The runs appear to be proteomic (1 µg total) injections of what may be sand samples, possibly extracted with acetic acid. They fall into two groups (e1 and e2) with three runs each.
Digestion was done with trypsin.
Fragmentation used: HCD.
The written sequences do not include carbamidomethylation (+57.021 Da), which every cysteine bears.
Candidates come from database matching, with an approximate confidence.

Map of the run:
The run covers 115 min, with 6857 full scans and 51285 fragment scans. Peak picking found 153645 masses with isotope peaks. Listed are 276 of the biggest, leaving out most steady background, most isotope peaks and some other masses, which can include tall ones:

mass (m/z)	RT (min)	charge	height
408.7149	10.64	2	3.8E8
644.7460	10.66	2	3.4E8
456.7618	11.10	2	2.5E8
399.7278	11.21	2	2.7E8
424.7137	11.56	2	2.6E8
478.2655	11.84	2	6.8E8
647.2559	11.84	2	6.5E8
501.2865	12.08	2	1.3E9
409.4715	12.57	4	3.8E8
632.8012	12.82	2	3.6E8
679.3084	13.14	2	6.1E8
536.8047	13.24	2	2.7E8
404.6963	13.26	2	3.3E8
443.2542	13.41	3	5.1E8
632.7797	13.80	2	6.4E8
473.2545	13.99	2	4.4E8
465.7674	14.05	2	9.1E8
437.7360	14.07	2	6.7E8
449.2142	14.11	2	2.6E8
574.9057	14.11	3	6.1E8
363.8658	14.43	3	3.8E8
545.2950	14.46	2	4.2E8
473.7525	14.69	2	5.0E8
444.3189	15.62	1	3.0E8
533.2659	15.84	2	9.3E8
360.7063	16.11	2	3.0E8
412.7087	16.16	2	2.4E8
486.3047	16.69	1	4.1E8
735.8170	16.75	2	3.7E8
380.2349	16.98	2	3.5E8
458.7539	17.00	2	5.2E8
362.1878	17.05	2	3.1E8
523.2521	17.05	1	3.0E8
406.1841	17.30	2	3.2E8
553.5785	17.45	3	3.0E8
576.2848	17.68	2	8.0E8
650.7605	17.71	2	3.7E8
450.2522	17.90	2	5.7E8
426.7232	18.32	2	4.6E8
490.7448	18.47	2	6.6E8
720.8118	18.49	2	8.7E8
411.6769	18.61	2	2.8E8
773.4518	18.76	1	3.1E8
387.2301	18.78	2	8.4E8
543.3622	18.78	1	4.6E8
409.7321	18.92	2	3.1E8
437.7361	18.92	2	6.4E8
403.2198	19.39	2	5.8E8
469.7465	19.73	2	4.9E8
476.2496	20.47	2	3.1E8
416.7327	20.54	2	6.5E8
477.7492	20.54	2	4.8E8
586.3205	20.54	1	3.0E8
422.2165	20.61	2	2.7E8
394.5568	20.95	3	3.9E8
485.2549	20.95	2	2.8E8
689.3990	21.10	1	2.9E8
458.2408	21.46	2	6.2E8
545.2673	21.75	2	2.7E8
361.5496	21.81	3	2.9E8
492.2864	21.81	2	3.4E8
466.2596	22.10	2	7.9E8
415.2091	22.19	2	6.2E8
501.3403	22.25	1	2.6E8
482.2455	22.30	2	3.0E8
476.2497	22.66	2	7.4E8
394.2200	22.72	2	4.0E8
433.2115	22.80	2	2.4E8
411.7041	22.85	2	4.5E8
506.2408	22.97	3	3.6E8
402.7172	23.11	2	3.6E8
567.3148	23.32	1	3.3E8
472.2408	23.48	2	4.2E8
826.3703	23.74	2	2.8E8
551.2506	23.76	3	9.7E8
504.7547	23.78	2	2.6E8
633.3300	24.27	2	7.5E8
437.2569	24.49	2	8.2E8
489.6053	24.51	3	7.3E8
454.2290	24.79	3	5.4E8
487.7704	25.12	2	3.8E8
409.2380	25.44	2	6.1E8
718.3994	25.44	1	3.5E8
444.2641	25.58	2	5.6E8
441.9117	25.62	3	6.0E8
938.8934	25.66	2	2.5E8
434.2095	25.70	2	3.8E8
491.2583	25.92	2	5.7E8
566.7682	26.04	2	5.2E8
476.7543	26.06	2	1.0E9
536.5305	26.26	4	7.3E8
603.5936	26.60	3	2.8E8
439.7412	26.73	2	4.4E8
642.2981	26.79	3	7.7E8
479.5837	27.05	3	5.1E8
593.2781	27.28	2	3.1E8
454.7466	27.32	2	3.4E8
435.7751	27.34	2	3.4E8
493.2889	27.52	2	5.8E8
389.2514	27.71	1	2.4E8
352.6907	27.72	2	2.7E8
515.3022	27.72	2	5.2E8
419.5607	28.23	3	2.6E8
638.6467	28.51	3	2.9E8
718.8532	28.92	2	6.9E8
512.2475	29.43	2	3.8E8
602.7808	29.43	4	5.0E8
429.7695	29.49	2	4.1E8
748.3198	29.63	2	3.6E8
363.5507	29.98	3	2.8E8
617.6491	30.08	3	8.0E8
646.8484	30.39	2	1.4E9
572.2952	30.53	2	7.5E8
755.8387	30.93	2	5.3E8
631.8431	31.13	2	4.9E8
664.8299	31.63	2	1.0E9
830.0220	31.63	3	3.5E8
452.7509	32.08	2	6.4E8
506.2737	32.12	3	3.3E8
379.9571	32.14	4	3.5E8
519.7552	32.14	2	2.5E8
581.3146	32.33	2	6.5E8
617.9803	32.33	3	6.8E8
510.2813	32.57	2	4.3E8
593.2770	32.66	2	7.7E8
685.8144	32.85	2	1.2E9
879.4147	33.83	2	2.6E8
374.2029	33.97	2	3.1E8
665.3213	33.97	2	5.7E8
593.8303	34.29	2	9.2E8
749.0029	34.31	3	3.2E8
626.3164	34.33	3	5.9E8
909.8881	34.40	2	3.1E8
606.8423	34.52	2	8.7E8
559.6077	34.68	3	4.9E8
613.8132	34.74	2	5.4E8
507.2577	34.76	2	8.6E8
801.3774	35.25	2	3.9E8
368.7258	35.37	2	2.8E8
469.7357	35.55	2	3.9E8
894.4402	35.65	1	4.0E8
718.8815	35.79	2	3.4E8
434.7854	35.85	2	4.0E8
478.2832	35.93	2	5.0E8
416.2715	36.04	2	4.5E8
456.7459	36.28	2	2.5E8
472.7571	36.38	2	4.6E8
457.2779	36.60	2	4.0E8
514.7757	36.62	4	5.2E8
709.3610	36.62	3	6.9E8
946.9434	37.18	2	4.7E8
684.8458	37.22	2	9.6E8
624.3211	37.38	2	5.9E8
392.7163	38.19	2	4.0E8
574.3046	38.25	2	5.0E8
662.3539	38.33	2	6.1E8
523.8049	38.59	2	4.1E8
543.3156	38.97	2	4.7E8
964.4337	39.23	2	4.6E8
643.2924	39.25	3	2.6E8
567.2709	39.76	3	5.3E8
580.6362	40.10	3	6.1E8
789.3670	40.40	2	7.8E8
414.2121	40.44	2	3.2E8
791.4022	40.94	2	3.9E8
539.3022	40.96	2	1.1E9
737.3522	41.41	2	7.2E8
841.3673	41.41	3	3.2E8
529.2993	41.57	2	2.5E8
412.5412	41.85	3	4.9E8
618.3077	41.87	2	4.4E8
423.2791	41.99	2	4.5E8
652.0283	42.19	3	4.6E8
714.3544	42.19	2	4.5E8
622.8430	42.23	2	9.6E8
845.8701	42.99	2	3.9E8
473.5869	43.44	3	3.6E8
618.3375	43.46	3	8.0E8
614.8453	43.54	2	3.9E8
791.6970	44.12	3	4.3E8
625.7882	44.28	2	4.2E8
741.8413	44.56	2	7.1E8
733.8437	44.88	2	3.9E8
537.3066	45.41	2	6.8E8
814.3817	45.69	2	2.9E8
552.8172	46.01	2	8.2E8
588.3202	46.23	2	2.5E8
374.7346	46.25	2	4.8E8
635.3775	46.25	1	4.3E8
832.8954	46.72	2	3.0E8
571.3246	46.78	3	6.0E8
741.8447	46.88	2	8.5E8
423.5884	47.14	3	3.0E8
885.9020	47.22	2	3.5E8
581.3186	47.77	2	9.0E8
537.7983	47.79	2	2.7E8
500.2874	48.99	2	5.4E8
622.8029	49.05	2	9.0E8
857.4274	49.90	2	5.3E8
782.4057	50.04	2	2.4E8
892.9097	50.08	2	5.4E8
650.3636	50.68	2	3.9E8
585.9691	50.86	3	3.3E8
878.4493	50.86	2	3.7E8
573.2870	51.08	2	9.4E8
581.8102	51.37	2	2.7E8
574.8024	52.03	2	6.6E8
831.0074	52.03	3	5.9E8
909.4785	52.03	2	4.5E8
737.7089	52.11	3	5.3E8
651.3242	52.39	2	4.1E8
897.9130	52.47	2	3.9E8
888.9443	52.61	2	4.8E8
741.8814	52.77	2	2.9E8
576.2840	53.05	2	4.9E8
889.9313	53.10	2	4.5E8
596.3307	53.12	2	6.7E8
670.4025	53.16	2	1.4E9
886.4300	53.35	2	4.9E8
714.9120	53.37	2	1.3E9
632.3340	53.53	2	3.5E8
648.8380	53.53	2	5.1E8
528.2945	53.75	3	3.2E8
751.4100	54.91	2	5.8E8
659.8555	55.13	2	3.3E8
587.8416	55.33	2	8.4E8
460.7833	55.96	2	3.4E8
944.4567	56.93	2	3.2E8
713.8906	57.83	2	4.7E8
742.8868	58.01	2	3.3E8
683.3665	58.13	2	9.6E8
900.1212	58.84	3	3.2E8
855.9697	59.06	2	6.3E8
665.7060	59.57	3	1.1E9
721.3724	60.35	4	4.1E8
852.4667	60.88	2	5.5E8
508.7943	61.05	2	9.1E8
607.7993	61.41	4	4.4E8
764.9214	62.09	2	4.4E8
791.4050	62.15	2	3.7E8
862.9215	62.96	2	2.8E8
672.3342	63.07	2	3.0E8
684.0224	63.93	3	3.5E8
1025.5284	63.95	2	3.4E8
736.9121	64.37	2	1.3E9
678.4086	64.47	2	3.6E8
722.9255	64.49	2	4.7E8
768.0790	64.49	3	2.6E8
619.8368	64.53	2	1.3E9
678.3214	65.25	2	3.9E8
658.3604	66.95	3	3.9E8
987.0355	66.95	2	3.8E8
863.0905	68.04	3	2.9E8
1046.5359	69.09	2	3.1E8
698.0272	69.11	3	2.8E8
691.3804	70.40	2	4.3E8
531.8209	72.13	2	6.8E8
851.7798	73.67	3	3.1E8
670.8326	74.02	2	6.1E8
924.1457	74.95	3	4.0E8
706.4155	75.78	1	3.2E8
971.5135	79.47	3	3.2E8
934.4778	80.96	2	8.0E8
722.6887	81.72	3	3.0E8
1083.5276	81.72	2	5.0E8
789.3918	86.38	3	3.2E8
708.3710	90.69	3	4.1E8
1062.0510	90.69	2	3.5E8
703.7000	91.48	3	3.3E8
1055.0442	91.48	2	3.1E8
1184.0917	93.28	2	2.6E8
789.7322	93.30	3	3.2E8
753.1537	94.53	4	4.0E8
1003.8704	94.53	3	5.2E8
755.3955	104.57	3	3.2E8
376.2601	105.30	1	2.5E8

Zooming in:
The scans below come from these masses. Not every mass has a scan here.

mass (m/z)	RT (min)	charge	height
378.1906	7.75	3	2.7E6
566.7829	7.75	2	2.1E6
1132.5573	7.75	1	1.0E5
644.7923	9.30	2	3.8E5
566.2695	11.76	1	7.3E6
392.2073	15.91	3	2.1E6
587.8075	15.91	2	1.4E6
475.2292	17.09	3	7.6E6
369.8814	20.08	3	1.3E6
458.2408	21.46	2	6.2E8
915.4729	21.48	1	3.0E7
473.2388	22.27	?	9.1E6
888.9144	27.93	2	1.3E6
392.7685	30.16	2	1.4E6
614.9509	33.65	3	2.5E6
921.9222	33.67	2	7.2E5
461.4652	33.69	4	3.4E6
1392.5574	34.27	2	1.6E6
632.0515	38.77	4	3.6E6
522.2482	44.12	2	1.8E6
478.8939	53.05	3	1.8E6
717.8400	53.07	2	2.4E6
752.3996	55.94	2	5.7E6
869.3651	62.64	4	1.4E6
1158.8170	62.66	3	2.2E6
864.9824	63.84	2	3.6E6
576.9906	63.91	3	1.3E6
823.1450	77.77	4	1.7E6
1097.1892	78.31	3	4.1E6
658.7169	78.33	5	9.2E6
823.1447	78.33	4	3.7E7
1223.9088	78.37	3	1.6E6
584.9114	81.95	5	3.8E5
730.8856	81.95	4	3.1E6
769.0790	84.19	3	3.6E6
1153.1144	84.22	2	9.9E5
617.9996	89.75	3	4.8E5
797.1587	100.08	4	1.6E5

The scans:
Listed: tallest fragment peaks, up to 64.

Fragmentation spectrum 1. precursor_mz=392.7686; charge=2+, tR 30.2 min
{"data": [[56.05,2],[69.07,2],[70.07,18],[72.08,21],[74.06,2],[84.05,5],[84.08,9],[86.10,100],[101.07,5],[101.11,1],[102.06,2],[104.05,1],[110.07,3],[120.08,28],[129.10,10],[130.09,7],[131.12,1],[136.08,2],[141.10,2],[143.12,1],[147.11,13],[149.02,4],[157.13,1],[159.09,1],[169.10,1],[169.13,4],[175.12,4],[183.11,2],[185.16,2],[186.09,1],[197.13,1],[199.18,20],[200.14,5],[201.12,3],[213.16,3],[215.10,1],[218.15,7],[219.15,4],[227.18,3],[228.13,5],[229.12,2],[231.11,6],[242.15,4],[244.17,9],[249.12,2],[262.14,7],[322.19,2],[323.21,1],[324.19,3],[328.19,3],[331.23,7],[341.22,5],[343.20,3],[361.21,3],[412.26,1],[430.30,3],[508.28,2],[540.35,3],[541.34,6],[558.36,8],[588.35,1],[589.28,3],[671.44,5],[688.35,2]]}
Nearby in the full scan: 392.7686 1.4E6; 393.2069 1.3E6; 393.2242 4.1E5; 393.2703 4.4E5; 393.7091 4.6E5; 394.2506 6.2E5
Match: LLQVLAK - 95%
Annotated peaks: y1 at 147.11 | y2 at 218.15 | y3 at 331.23 | y4 at 430.30 | y5 at 558.36 | y6 at 671.44 | b2 at 227.18 | y1-H2O at 129.10 | y1-NH3 at 130.09 | y2-H2O at 200.14 | y2-NH3 at 201.12 | y5-NH3 at 541.34 | a2 at 199.18 | int. VL-CO at 185.16 | int. VL at 213.16 | int. QV at 228.13 | int. LQ at 242.15 | int. LQV at 341.22 | int. QVLA at 412.26 | Imm-V at 72.08 | Imm-Q-NH3 at 84.05 | Imm-K-NH3 at 84.08 | Imm-L/I at 86.10 | Imm-Q at 101.07 | Imm-K at 101.11

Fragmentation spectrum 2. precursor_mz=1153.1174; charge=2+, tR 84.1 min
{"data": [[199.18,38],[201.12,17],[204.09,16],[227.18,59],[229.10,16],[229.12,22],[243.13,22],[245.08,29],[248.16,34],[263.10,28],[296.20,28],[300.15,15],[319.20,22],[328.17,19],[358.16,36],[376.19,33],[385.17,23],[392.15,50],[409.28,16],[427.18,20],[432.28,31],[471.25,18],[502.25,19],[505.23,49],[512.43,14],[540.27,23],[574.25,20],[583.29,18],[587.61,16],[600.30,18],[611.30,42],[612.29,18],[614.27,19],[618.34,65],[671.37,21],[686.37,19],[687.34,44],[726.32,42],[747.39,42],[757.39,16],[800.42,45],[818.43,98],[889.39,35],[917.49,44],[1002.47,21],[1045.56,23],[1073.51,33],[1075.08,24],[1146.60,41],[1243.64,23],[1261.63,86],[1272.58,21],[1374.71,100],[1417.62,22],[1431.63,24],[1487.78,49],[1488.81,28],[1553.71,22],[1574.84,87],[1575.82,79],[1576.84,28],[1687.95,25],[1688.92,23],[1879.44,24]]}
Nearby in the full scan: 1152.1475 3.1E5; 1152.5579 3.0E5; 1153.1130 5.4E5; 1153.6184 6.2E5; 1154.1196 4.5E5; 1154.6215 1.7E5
Match: ILFDELSLLDTQVAEGELATK - 99%
Annotated peaks: y2 at 248.16 | y3 at 319.20 | y4 at 432.28 | y6 at 618.34 | y7 at 747.39 | y9 at 917.49 | y10 at 1045.56 | y11 at 1146.60 | y12 at 1261.63 | y13 at 1374.71 | y15 at 1574.84 | b2 at 227.18 | b7 at 818.43 | b13 at 1487.78 | b5-H2O at 600.30 | b7-H2O at 800.42 | a2 at 199.18 | int. LS at 201.12 | int. LD at 229.12 | int. EL at 243.13 | int. DE at 245.08 | int. FD at 263.10 | int. VAE at 300.15 | int. DEL at 358.16 | int. LFD at 376.19 | int. FDE at 392.15 | int. LFDE at 505.23

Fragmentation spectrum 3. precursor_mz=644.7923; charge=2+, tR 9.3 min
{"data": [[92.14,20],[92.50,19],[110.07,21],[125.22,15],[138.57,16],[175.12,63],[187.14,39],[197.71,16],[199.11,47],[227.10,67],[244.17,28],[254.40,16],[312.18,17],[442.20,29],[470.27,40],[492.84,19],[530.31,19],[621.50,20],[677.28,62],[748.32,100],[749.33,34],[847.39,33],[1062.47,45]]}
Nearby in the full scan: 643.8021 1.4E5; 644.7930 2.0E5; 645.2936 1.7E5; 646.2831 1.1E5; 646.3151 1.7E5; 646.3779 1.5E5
Match: PETNVAGGSGEDR - 90%
Annotated peaks: y1 at 175.12 | y7 at 677.28 | y8 at 748.32 | y9 at 847.39 | y11 at 1062.47 | b2 at 227.10 | b4 at 442.20 | a2 at 199.11

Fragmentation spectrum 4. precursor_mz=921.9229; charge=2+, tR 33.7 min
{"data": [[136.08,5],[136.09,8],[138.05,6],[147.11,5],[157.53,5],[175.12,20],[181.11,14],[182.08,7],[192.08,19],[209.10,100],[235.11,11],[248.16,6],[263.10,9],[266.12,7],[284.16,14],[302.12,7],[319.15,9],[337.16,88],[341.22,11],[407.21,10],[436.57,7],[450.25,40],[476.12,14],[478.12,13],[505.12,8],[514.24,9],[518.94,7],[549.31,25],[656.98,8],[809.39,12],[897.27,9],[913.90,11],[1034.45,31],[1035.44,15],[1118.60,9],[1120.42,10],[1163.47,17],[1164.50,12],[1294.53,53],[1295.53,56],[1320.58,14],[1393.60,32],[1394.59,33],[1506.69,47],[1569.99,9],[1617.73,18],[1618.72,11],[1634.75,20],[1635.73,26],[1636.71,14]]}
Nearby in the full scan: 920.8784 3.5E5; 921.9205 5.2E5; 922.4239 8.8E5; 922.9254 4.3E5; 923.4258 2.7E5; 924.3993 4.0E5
Match: AHQLVMEGYNWSHDR - 99%
Annotated peaks: y1 at 175.12 | y4 at 514.24 | y8 at 1034.45 | y9 at 1163.47 | y10 at 1294.53 | y11 at 1393.60 | y12 at 1506.69 | y13 at 1634.75 | b2 at 209.10 | b3 at 337.16 | b4 at 450.25 | b5 at 549.31 | b7 at 809.39 | y13-NH3 at 1617.73 | b3-H2O at 319.15 | a2 at 181.11 | int. HQ at 266.12 | int. QLV at 341.22 | Imm-Y at 136.08 | y10+i at 1295.53

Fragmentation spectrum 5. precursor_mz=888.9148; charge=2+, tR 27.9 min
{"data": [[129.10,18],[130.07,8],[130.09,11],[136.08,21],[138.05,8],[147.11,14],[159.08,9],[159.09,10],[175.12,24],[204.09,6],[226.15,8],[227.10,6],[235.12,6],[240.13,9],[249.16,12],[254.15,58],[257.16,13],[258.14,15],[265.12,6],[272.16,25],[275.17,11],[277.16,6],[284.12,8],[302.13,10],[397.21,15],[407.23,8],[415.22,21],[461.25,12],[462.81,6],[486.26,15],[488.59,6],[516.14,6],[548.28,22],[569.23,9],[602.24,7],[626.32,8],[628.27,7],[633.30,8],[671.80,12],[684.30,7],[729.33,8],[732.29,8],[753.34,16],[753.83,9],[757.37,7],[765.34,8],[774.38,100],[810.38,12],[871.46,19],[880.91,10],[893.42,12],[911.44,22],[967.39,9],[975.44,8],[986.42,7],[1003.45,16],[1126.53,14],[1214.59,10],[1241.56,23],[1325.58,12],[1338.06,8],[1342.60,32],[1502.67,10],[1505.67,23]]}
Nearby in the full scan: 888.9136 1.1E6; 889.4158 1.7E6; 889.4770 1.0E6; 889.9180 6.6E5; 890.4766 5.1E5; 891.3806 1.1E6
Match: GTIYTDSQHPESWQK - 99%
Annotated peaks: y1 at 147.11 | y2 at 275.17 | y3 at 461.25 | y4 at 548.28 | y6 at 774.38 | y7 at 911.44 | y9 at 1126.53 | y10 at 1241.56 | y11 at 1342.60 | y11(2+) at 671.80 | y12 at 1505.67 | y12(2+) at 753.34 | b2 at 159.08 | b3 at 272.16 | b9 at 1003.45 | b13 at 1502.67 | y1-H2O at 129.10 | y1-NH3 at 130.09 | y2-H2O at 257.16 | y2-NH3 at 258.14 | y7-H2O at 893.42 | y11-NH3 at 1325.58 | b3-H2O at 254.15 | b6-H2O at 633.30 | b9-NH3 at 986.42 | int. PE at 227.10 | int. HP at 235.12 | int. IY-CO at 249.16 | int. YT at 265.12 | int. IY at 277.16 | int. PESWQ at 628.27 | Imm-Y at 136.08 | Imm-W at 159.09

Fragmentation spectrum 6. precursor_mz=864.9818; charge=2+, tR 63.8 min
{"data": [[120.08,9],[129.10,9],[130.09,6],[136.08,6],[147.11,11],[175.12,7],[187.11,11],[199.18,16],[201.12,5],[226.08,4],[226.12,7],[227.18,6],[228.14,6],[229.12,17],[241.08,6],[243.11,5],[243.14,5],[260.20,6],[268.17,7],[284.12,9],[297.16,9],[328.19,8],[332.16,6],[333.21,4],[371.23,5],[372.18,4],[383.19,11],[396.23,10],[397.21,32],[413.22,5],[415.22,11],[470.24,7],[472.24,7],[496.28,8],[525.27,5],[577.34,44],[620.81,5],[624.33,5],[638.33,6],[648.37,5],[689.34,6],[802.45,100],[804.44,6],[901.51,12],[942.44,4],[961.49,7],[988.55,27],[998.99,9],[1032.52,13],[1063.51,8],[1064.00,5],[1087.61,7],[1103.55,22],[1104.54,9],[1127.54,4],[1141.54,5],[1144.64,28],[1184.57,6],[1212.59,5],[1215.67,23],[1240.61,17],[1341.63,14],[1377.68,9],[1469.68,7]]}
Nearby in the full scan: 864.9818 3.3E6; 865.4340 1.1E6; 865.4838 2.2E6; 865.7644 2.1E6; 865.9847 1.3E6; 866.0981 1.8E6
Match: IDVSVAGVSVPGAPFSVK - 99%
Annotated peaks: y1 at 147.11 | y3 at 333.21 | y5 at 577.34 | y6 at 648.37 | y8 at 802.45 | y9 at 901.51 | y10 at 988.55 | y11 at 1087.61 | y12 at 1144.64 | y13 at 1215.67 | b2 at 229.12 | b3 at 328.19 | b4 at 415.22 | y1-H2O at 129.10 | y1-NH3 at 130.09 | b4-H2O at 397.21 | b5-H2O at 496.28 | b7-H2O at 624.33 | a2 at 201.12 | int. VS at 187.11 | int. PGA at 226.12 | int. VAG at 228.14 | int. PFS at 332.16 | int. PGAPF at 470.24 | Imm-F at 120.08
Probable co-eluting peptide: LLNQELEFETHHAAYFYEAIR [z=3] - y1 at 175.12 | b2 at 227.18 | y7 at 961.49 | y8 at 1032.52 | y9 at 1103.55 | y10 at 1240.61 | y11 at 1377.68

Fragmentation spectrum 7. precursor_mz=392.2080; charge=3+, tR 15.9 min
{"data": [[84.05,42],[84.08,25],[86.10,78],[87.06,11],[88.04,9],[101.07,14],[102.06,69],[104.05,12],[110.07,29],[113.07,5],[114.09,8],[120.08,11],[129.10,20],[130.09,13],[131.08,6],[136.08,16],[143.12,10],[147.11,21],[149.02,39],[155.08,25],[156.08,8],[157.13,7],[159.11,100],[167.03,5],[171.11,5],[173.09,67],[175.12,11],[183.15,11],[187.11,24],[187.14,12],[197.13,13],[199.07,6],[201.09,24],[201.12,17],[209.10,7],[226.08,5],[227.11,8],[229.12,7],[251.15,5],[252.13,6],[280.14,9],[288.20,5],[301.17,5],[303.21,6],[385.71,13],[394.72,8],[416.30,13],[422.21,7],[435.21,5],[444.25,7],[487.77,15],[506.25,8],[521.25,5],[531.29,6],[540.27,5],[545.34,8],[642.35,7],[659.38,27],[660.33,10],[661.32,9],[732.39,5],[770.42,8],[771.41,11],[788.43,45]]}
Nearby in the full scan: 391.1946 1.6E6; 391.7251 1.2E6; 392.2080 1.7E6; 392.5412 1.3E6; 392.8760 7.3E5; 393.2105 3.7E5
Match: AESVENELRK - 99%
Annotated peaks: y1 at 147.11 | y2 at 303.21 | y3 at 416.30 | y4 at 545.34 | y5 at 659.38 | y6 at 788.43 | y6(2+) at 394.72 | y7(2+) at 444.25 | y8(2+) at 487.77 | b2 at 201.09 | y1-H2O at 129.10 | y1-NH3 at 130.09 | y5-NH3 at 642.35 | y6-H2O at 770.42 | y6-NH3 at 771.41 | y6-H2O(2+) at 385.71 | a2 at 173.09 | Imm-E-H2O at 84.05 | Imm-K-NH3 at 84.08 | Imm-L/I at 86.10 | Imm-N at 87.06 | Imm-E at 102.06

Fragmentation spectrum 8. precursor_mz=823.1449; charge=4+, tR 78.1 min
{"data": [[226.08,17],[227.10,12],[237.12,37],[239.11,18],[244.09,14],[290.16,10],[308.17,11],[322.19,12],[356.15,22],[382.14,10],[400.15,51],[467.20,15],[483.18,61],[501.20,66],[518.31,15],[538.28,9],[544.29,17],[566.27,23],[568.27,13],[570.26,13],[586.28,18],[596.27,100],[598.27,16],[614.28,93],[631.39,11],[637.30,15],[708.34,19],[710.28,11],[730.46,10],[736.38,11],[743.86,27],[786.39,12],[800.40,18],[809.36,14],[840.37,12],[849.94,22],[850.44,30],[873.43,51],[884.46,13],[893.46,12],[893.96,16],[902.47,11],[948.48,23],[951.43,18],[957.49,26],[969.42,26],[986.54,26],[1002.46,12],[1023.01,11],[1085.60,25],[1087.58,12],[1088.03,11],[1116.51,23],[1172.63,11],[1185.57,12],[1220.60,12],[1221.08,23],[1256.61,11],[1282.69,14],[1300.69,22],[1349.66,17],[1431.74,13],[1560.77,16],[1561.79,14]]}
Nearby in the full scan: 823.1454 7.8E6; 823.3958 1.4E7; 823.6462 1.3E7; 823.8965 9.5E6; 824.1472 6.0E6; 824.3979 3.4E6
Match: MMHTIPEEPVLAHIVSQMENESNQHVAAF - 99%
Annotated peaks: y2 at 237.12 | y5 at 544.29 | y7 at 786.39 | y8 at 873.43 | y9 at 1002.46 | y10 at 1116.51 | b3 at 400.15 | b4 at 501.20 | b5 at 614.28 | b7 at 840.37 | b8 at 969.42 | b12 at 1349.66 | b13(2+) at 743.86 | b14(2+) at 800.40 | b15(2+) at 849.94 | b16(2+) at 893.46 | b17(2+) at 957.49 | b18(2+) at 1023.01 | b3-H2O at 382.14 | b4-H2O at 483.18 | b5-H2O at 596.27 | b16-H2O(2+) at 884.46 | b17-H2O(2+) at 948.48 | a5 at 586.28 | int. EN-H2O at 226.08 | int. PE at 227.10 | int. HT at 239.11 | int. EN at 244.09 | int. HVA at 308.17 | int. LAH at 322.19 | int. PEE at 356.15 | int. SNQH at 467.20 | int. PVLAH at 518.31 | int. PVLAHI at 631.39 | b15(2+)+i at 850.44 | b16(2+)+i at 893.96

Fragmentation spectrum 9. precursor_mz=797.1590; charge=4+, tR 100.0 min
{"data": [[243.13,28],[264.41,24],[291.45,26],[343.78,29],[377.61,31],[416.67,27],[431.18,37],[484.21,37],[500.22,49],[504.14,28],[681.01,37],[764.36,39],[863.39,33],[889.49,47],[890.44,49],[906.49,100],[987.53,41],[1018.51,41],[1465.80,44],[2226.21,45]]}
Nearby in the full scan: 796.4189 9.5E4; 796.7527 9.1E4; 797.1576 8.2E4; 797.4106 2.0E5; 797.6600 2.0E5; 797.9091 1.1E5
Match: SIDDIPDGFTVFIGNEFLDALPIHQFHK - 60%; alternatively another sequence or form - 40%
Annotated peaks: y7 at 906.49 | y12 at 1465.80 | y19 at 2226.21 | b4 at 431.18

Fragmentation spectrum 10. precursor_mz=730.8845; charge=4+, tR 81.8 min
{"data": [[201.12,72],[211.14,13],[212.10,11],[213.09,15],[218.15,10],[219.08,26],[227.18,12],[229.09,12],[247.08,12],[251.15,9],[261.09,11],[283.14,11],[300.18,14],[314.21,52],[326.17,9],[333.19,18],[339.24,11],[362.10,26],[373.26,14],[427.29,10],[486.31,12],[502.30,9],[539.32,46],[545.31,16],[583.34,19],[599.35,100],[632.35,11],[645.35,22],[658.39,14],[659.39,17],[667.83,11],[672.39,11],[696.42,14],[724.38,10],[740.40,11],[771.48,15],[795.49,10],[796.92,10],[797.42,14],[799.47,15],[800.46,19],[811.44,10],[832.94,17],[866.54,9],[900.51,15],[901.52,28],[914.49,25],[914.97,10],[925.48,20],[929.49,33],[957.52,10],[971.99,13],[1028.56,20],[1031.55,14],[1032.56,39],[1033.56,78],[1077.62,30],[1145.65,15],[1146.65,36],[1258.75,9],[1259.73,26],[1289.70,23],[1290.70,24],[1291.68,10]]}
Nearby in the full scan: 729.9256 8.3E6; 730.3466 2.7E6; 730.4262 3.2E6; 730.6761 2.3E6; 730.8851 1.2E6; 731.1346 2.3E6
Match: KPIFWQEVFDNNIPDPNAVIHIWK - 99%
Annotated peaks: y2 at 333.19 | y4 at 583.34 | y5 at 696.42 | y6 at 795.49 | y9 at 1077.62 | y9(2+) at 539.32 | y11 at 1289.70 | y11(2+) at 645.35 | b3 at 339.24 | b4 at 486.31 | b5 at 672.39 | b7 at 929.49 | b8 at 1028.56 | b23(3+) at 925.48 | int. PNA at 283.14 | int. IPD at 326.17 | int. PNAVIH at 632.35 | y11+i at 1290.70
Probable co-eluting peptide: TVLIMELINNVAK [z=2] - b2 at 201.12 | y2 at 218.15 | b3 at 314.21 | b4 at 427.29 | y5 at 545.31 | y6 at 658.39 | b7 at 800.46 | y8 at 900.51 | y9 at 1031.55

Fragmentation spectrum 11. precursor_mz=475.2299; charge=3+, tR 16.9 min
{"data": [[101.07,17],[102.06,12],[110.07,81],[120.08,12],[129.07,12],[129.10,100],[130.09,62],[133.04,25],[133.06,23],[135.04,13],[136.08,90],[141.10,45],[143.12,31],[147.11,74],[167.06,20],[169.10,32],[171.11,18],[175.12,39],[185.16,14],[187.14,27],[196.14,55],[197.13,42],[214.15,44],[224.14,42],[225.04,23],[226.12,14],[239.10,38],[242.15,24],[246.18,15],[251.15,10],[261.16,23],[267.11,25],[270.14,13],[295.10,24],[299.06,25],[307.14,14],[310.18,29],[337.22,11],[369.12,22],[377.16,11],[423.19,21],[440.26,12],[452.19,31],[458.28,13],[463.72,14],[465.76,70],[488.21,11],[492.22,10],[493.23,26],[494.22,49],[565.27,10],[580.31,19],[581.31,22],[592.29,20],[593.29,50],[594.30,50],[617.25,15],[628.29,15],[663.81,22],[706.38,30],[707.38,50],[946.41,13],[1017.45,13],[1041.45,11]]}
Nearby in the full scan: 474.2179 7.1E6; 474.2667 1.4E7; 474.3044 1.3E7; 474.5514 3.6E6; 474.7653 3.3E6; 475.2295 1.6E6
Match: PATIDDRTDEYK - 99%
Annotated peaks: y1 at 147.11 | y2 at 310.18 | y7(2+) at 463.72 | y8 at 1041.45 | y10(2+) at 628.29 | y11(2+) at 663.81 | b2 at 169.10 | b3 at 270.14 | y1-H2O at 129.10 | y1-NH3 at 130.09 | a2 at 141.10 | a3 at 242.15 | int. DDRT at 488.21 | Imm-E at 102.06 | Imm-Y at 136.08

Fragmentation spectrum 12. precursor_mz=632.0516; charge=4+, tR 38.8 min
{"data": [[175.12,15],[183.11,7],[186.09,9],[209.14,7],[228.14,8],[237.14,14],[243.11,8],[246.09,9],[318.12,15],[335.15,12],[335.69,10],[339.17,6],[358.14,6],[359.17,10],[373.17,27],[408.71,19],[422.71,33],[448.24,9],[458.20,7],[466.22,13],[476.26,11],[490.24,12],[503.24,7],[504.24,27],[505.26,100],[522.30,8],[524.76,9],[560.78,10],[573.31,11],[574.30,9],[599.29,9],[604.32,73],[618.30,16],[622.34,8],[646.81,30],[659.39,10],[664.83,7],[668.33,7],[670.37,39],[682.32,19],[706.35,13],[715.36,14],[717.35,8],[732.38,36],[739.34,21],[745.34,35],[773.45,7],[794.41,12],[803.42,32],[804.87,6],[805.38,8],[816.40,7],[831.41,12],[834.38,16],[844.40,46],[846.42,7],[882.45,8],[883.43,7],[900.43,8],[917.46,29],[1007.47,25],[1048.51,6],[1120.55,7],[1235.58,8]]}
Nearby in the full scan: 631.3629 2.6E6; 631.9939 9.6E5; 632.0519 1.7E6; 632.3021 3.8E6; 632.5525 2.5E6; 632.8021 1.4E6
Match: VHEHGGQVYLDGANMNAQVGLCR - 99%
Annotated peaks: y1 at 175.12 | y2 at 335.15 | y3 at 448.24 | y4 at 505.26 | y5 at 604.32 | y6 at 732.38 | y7 at 803.42 | y8 at 917.46 | y9 at 1048.51 | b2 at 237.14 | b4 at 503.24 | b7 at 745.34 | b7(2+) at 373.17 | b8 at 844.40 | b8(2+) at 422.71 | b9 at 1007.47 | b9(2+) at 504.24 | b10 at 1120.55 | b10(2+) at 560.78 | b11 at 1235.58 | b11(2+) at 618.30 | b12(2+) at 646.81 | b13(2+) at 682.32 | b14(2+) at 739.34 | b15(2+) at 804.87 | y2-NH3 at 318.12 | y6-NH3 at 715.36 | y8-NH3 at 900.43 | a2 at 209.14 | int. GQ at 186.09 | int. QV at 228.14 | int. GGQ at 243.11 | int. NM at 246.09 | int. DGAN at 358.14

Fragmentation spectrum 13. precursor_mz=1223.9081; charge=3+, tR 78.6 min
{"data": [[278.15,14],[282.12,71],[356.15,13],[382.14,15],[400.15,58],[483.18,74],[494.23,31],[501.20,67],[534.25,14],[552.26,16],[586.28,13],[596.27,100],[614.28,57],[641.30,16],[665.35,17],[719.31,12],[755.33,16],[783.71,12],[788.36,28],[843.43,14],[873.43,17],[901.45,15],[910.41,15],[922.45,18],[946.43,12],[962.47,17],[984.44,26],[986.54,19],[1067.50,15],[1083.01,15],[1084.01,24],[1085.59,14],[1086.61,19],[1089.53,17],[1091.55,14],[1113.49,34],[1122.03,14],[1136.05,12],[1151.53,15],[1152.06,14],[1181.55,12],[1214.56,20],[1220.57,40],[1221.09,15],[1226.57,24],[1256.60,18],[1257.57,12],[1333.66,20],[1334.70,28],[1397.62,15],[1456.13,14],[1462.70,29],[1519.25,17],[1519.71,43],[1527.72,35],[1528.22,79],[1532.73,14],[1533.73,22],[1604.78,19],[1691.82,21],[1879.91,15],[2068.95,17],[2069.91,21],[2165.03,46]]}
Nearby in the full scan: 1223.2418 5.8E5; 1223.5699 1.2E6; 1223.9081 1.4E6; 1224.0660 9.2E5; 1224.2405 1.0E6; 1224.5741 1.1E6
Match: ISSIEM[Oxidation]TCASKSGHPTSSTSAAEIMSTLFFSEMK - 90%
Annotated peaks: y2 at 278.15 | y4 at 494.23 | y5 at 641.30 | y6 at 788.36 | y7 at 901.45 | y9 at 1089.53 | y10 at 1220.57 | y11 at 1333.66 | y12 at 1462.70 | y13 at 1533.73 | y14 at 1604.78 | y15 at 1691.82 | y17 at 1879.91 | y20 at 2165.03 | y20(2+) at 1083.01 | y21(2+) at 1151.53 | y23-H2O(2+) at 1214.56 | int. SGH at 282.12

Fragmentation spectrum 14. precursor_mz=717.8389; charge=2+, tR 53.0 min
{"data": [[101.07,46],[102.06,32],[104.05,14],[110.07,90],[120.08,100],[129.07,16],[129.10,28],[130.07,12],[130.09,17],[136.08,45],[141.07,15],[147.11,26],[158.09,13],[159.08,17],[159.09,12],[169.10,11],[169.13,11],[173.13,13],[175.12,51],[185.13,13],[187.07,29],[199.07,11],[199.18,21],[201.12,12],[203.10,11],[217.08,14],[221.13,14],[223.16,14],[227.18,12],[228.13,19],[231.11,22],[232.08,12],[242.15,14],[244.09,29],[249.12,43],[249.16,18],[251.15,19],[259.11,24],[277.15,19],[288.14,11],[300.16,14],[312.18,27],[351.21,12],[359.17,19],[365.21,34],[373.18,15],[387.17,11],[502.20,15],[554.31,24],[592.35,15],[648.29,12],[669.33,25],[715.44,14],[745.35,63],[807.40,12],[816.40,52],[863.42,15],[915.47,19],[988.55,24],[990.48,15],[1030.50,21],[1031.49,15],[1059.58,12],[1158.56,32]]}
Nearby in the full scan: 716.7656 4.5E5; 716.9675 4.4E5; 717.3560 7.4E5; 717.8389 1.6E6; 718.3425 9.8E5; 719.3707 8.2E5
Match: EFGADVFDLEHR - 99%
Annotated peaks: y1 at 175.12 | y2 at 312.18 | y4 at 554.31 | y5 at 669.33 | y6 at 816.40 | y7 at 915.47 | y8 at 1030.50 | y10 at 1158.56 | y1-NH3 at 158.09 | b2-H2O at 259.11 | b4-H2O at 387.17 | b5-H2O at 502.20 | a1 at 102.06 | a2 at 249.12 | int. GAD at 244.09 | Imm-H at 110.07 | Imm-F at 120.08

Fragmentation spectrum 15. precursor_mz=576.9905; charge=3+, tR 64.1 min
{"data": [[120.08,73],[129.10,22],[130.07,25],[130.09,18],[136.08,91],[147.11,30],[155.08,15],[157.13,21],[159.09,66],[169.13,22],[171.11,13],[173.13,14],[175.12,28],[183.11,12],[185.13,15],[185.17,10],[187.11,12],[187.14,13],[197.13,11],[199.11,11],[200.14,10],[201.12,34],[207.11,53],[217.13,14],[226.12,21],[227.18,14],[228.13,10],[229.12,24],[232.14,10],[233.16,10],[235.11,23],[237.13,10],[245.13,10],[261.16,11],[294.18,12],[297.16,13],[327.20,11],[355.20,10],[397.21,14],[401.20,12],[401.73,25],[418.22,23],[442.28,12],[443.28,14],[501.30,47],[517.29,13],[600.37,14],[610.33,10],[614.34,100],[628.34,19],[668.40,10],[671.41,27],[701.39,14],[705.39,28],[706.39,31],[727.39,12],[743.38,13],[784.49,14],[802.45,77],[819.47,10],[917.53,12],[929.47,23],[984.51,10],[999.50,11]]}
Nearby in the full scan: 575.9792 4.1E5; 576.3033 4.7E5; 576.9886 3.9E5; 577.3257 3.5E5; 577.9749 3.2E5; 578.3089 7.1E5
Same neutral mass as scan 6, at another charge and at about the same time. Shared peaks include that scan's b2, y1 and y8.
Match: IDVSVAGVSVPGAPFSVK - 90%
Annotated peaks: y1 at 147.11 | y7 at 705.39 | y8 at 802.45 | y8(2+) at 401.73 | y15(2+) at 701.39 | b2 at 229.12 | y1-H2O at 129.10 | y1-NH3 at 130.09 | b4-H2O at 397.21 | a2 at 201.12 | int. PGA at 226.12 | int. VAG at 228.13 | int. VAGV at 327.20 | Imm-F at 120.08

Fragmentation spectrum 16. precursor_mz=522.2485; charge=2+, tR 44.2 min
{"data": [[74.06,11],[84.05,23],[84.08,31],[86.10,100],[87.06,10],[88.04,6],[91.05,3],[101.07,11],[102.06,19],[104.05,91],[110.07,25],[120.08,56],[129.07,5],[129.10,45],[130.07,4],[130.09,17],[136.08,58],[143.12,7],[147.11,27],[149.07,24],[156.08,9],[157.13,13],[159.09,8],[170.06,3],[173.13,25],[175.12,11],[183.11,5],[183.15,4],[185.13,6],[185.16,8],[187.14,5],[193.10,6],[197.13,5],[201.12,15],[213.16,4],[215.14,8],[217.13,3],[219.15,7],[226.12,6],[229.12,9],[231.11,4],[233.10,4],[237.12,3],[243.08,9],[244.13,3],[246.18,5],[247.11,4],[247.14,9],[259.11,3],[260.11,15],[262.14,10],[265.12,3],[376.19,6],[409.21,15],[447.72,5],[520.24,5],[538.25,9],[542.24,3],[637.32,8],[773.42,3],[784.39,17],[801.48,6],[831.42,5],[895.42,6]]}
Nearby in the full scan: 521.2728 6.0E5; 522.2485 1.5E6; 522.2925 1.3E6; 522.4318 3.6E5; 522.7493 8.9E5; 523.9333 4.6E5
Match: MQFVEFDK - 99%
Annotated peaks: y1 at 147.11 | y2 at 262.14 | y3 at 409.21 | y4 at 538.25 | y5 at 637.32 | y6 at 784.39 | b2 at 260.11 | y1-H2O at 129.10 | y1-NH3 at 130.09 | y2-H2O at 244.13 | y4-H2O at 520.24 | y7-NH3 at 895.42 | y7-H2O(2+) at 447.72 | b2-NH3 at 243.08 | int. FVE at 376.19 | Imm-E-H2O at 84.05 | Imm-K-NH3 at 84.08 | Imm-D at 88.04 | Imm-Q at 101.07 | Imm-E at 102.06 | Imm-M at 104.05 | Imm-F at 120.08

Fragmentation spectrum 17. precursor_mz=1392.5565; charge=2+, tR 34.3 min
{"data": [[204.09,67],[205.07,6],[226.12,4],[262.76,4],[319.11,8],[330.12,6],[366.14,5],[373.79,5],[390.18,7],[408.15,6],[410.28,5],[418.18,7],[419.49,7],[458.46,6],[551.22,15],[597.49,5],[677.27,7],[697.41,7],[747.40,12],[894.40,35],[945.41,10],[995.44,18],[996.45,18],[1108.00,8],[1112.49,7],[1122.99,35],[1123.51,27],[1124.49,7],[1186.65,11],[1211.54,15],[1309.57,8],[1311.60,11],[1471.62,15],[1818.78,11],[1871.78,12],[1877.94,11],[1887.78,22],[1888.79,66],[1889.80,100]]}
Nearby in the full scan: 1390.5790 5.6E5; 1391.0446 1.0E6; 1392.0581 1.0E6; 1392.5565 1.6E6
Match: no peptide assigned

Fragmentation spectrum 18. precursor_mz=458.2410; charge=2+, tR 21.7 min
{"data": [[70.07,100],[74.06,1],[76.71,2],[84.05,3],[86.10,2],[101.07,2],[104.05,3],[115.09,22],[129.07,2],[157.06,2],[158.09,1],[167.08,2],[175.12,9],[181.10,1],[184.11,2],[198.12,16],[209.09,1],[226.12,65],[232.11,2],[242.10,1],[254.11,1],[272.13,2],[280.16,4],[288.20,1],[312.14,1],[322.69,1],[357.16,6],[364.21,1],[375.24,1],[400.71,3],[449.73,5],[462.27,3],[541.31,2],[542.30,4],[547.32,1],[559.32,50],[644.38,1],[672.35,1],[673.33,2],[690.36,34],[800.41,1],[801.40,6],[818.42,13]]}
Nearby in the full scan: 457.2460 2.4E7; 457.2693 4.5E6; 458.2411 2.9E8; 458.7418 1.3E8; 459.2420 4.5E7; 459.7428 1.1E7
Match: PQMPSSLR - 99%
Annotated peaks: y1 at 175.12 | y2 at 288.20 | y3 at 375.24 | y4 at 462.27 | y5 at 559.32 | y5(2+) at 280.16 | y6 at 690.36 | y7 at 818.42 | b2 at 226.12 | b3 at 357.16 | y1-NH3 at 158.09 | y5-H2O at 541.31 | y5-NH3 at 542.30 | y6-H2O at 672.35 | y6-NH3 at 673.33 | y7-H2O at 800.41 | y7-NH3 at 801.40 | y7-H2O(2+) at 400.71 | b2-NH3 at 209.09 | a2 at 198.12 | parent-NH3(2+) at 449.73 | int. PSS-H2O at 254.11 | int. PSS at 272.13 | Imm-P at 70.07 | Imm-Q-NH3 at 84.05 | Imm-L/I at 86.10 | Imm-Q at 101.07 | Imm-M at 104.05

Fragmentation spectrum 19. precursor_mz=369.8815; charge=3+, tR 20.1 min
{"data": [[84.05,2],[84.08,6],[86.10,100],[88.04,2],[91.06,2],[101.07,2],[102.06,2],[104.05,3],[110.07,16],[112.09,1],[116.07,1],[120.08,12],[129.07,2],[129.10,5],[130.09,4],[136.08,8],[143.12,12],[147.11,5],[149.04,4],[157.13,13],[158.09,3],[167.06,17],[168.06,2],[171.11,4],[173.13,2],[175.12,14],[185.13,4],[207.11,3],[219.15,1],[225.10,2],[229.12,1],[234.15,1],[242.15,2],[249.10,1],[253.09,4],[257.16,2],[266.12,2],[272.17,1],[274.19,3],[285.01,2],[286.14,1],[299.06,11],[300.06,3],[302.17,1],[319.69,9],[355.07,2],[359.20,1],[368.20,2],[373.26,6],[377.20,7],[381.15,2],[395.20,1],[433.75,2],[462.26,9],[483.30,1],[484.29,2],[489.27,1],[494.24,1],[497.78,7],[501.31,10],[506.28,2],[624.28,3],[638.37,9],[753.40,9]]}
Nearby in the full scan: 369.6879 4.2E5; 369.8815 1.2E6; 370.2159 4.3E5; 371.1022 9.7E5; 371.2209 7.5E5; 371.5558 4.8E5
Match: LAGIDHQVVR - 99%
Annotated peaks: y1 at 175.12 | y2 at 274.19 | y3 at 373.26 | y4 at 501.31 | y5 at 638.37 | y5(2+) at 319.69 | y6 at 753.40 | y6(2+) at 377.20 | y7(2+) at 433.75 | y8(2+) at 462.26 | y9(2+) at 497.78 | b2 at 185.13 | b3 at 242.15 | y1-NH3 at 158.09 | y2-NH3 at 257.16 | y4-H2O at 483.30 | y4-NH3 at 484.29 | y9-NH3(2+) at 489.27 | a2 at 157.13 | int. AG at 129.07 | int. GI-CO at 143.12 | int. GI at 171.11 | int. DH-CO at 225.10 | int. ID at 229.12 | int. DH at 253.09 | int. HQ at 266.12 | int. GID at 286.14 | int. DHQ at 381.15 | int. IDHQ at 494.24 | Imm-Q-NH3 at 84.05 | Imm-L/I at 86.10 | Imm-D at 88.04 | Imm-Q at 101.07 | Imm-H at 110.07 | Imm-R-NH3 at 112.09

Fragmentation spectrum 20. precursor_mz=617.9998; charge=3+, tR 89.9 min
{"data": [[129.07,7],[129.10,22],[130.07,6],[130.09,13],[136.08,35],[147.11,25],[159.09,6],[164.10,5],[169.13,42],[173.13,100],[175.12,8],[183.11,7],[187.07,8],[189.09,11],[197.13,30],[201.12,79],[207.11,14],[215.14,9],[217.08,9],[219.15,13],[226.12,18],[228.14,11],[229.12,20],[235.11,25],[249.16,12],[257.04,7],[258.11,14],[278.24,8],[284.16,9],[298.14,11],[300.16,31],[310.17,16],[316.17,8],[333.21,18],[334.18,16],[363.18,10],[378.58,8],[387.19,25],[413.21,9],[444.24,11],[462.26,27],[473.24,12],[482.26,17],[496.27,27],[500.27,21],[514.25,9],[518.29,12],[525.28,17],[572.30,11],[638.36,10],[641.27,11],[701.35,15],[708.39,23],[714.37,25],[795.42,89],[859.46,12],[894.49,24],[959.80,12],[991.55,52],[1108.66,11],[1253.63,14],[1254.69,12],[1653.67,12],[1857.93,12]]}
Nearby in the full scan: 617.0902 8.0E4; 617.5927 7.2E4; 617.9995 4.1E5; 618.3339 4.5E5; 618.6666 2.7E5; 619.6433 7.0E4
Match: TVADLVDFPVSFVESVK - 99%
Annotated peaks: y1 at 147.11 | y3 at 333.21 | y4 at 462.26 | y6 at 708.39 | y7 at 795.42 | y8 at 894.49 | y9 at 991.55 | y9(2+) at 496.27 | b2 at 201.12 | b4 at 387.19 | b5 at 500.27 | b7 at 714.37 | y1-H2O at 129.10 | y1-NH3 at 130.09 | y4-H2O at 444.24 | b2-H2O at 183.11 | b5-H2O at 482.26 | a2 at 173.13 | int. PV-CO at 169.13 | int. AD at 187.07 | int. ES-CO at 189.09 | int. PV at 197.13 | int. SF-CO at 207.11 | int. ES at 217.08 | int. DL at 229.12 | int. SF at 235.11 | int. ADL at 300.16 | int. VSF at 334.18

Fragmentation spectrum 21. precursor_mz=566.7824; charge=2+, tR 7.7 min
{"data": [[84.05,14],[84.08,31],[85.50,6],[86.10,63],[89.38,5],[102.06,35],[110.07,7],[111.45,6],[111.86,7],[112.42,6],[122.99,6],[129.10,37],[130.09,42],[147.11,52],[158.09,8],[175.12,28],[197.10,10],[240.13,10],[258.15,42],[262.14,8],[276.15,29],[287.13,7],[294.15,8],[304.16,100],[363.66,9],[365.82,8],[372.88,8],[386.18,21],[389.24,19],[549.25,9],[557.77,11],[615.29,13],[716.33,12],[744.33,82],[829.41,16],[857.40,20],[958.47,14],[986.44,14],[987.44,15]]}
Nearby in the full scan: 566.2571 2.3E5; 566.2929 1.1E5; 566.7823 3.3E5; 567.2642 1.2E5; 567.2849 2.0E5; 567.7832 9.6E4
Match: GRGDQTEIEK - 99%
Annotated peaks: y1 at 147.11 | y2 at 276.15 | y3 at 389.24 | b4 at 386.18 | b6 at 615.29 | b7 at 744.33 | b9 at 986.44 | y1-H2O at 129.10 | y1-NH3 at 130.09 | y2-H2O at 258.15 | b2-NH3 at 197.10 | b7-H2O(2+) at 363.66 | a7 at 716.33 | parent-H2O(2+) at 557.77 | Imm-E-H2O at 84.05 | Imm-K-NH3 at 84.08 | Imm-L/I at 86.10 | Imm-E at 102.06 | b9+i at 987.44

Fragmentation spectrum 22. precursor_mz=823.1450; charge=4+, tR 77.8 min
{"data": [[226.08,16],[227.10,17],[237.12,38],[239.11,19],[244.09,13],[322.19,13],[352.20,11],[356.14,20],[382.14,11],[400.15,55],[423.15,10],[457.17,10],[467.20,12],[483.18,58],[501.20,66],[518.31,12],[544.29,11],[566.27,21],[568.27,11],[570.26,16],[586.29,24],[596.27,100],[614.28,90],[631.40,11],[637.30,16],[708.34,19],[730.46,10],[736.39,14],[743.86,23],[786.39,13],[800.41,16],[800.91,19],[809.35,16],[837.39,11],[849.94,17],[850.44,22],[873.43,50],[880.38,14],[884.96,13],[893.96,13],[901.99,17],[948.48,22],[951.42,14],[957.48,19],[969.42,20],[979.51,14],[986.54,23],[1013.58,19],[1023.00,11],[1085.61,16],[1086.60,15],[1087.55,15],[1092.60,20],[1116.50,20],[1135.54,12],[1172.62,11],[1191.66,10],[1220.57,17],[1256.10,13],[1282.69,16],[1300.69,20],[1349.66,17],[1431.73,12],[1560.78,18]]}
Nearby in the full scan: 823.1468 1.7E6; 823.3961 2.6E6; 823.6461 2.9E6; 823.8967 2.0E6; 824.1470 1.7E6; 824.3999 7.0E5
Same precursor as scan 8 and at about the same time. Recurring here: that scan's b15(2+), b17(2+), b18(2+), y2, y5, y7, y8 and y10.
Match: MMHTIPEEPVLAHIVSQMENESNQHVAAF - 99%
Annotated peaks: y2 at 237.12 | y5 at 544.29 | y7 at 786.39 | y8 at 873.43 | y10 at 1116.50 | b3 at 400.15 | b4 at 501.20 | b5 at 614.28 | b8 at 969.42 | b12 at 1349.66 | b13(2+) at 743.86 | b14(2+) at 800.41 | b15(2+) at 849.94 | b17(2+) at 957.48 | b18(2+) at 1023.00 | b3-H2O at 382.14 | b4-H2O at 483.18 | b5-H2O at 596.27 | b8-H2O at 951.42 | b17-H2O(2+) at 948.48 | b20-H2O(2+) at 1135.54 | a5 at 586.29 | int. EN-H2O at 226.08 | int. PE at 227.10 | int. HT at 239.11 | int. EN at 244.09 | int. LAH at 322.19 | int. HTI at 352.20 | int. PEE at 356.14 | int. SNQH at 467.20 | int. PVLAH at 518.31 | int. PVLAHI at 631.40 | b14(2+)+i at 800.91 | b15(2+)+i at 850.44

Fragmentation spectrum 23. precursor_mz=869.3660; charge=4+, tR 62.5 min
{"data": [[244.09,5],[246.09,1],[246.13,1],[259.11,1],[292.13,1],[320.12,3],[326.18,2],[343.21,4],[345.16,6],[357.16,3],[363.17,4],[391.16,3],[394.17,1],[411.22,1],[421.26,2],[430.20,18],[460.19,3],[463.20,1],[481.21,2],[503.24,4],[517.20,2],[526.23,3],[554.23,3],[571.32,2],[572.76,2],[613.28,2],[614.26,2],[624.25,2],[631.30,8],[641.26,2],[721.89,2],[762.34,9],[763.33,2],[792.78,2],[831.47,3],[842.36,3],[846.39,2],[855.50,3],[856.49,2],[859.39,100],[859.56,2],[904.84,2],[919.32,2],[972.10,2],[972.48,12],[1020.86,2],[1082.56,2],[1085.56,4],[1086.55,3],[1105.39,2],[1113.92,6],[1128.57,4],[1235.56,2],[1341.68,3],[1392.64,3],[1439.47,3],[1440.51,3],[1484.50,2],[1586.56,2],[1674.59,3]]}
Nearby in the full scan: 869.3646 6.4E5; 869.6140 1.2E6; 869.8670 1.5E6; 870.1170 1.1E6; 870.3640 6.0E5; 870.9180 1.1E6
Match: ADGFYSFGECSDHYTACSNGYLIPMQCPAR - 90%
Annotated peaks: y3 at 343.21 | y4 at 503.24 | y5 at 631.30 | y6 at 762.34 | y7 at 859.39 | y7(2+) at 430.20 | y8 at 972.48 | y9 at 1085.56 | b3 at 244.09 | b4 at 391.16 | b5 at 554.23 | b6 at 641.26 | b20(2+) at 1113.92 | y3-NH3 at 326.18 | y7-NH3 at 842.36 | b20-NH3(2+) at 1105.39 | a4 at 363.17 | a5 at 526.23 | int. SNG at 259.11 | int. SFG at 292.13 | int. DGF at 320.12 | int. PMQ at 357.16

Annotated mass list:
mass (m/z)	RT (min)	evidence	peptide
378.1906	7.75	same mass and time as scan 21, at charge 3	GRGDQTEIEK
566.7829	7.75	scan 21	GRGDQTEIEK
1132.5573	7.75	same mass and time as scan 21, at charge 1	GRGDQTEIEK
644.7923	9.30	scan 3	PETNVAGGSGEDR
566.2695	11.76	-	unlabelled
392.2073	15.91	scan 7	AESVENELRK
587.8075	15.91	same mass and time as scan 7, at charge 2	AESVENELRK
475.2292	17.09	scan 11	PATIDDRTDEYK
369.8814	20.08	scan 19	LAGIDHQVVR
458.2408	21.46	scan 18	PQMPSSLR
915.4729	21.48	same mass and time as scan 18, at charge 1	PQMPSSLR
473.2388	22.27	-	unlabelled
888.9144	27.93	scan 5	GTIYTDSQHPESWQK
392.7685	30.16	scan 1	LLQVLAK
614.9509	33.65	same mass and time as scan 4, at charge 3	AHQLVMEGYNWSHDR
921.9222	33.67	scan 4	AHQLVMEGYNWSHDR
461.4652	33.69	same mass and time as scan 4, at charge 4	AHQLVMEGYNWSHDR
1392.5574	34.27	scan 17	unlabelled
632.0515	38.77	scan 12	VHEHGGQVYLDGANMNAQVGLCR
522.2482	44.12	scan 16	MQFVEFDK
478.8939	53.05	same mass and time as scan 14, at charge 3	EFGADVFDLEHR
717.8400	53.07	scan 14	EFGADVFDLEHR
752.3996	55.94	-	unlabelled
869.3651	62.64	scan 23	ADGFYSFGECSDHYTACSNGYLIPMQCPAR
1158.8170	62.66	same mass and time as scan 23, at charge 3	ADGFYSFGECSDHYTACSNGYLIPMQCPAR
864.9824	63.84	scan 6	IDVSVAGVSVPGAPFSVK
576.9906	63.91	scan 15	IDVSVAGVSVPGAPFSVK
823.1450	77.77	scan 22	MMHTIPEEPVLAHIVSQMENESNQHVAAF
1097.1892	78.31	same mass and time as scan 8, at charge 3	MMHTIPEEPVLAHIVSQMENESNQHVAAF
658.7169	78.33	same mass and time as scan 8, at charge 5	MMHTIPEEPVLAHIVSQMENESNQHVAAF
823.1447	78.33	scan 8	MMHTIPEEPVLAHIVSQMENESNQHVAAF
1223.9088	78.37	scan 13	ISSIEM[Oxidation]TCASKSGHPTSSTSAAEIMSTLFFSEMK
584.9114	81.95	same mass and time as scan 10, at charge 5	KPIFWQEVFDNNIPDPNAVIHIWK
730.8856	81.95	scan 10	KPIFWQEVFDNNIPDPNAVIHIWK
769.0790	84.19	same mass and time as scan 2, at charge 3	ILFDELSLLDTQVAEGELATK
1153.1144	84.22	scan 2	ILFDELSLLDTQVAEGELATK
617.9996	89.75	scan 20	TVADLVDFPVSFVESVK
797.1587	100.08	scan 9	SIDDIPDGFTVFIGNEFLDALPIHQFHK (uncertain)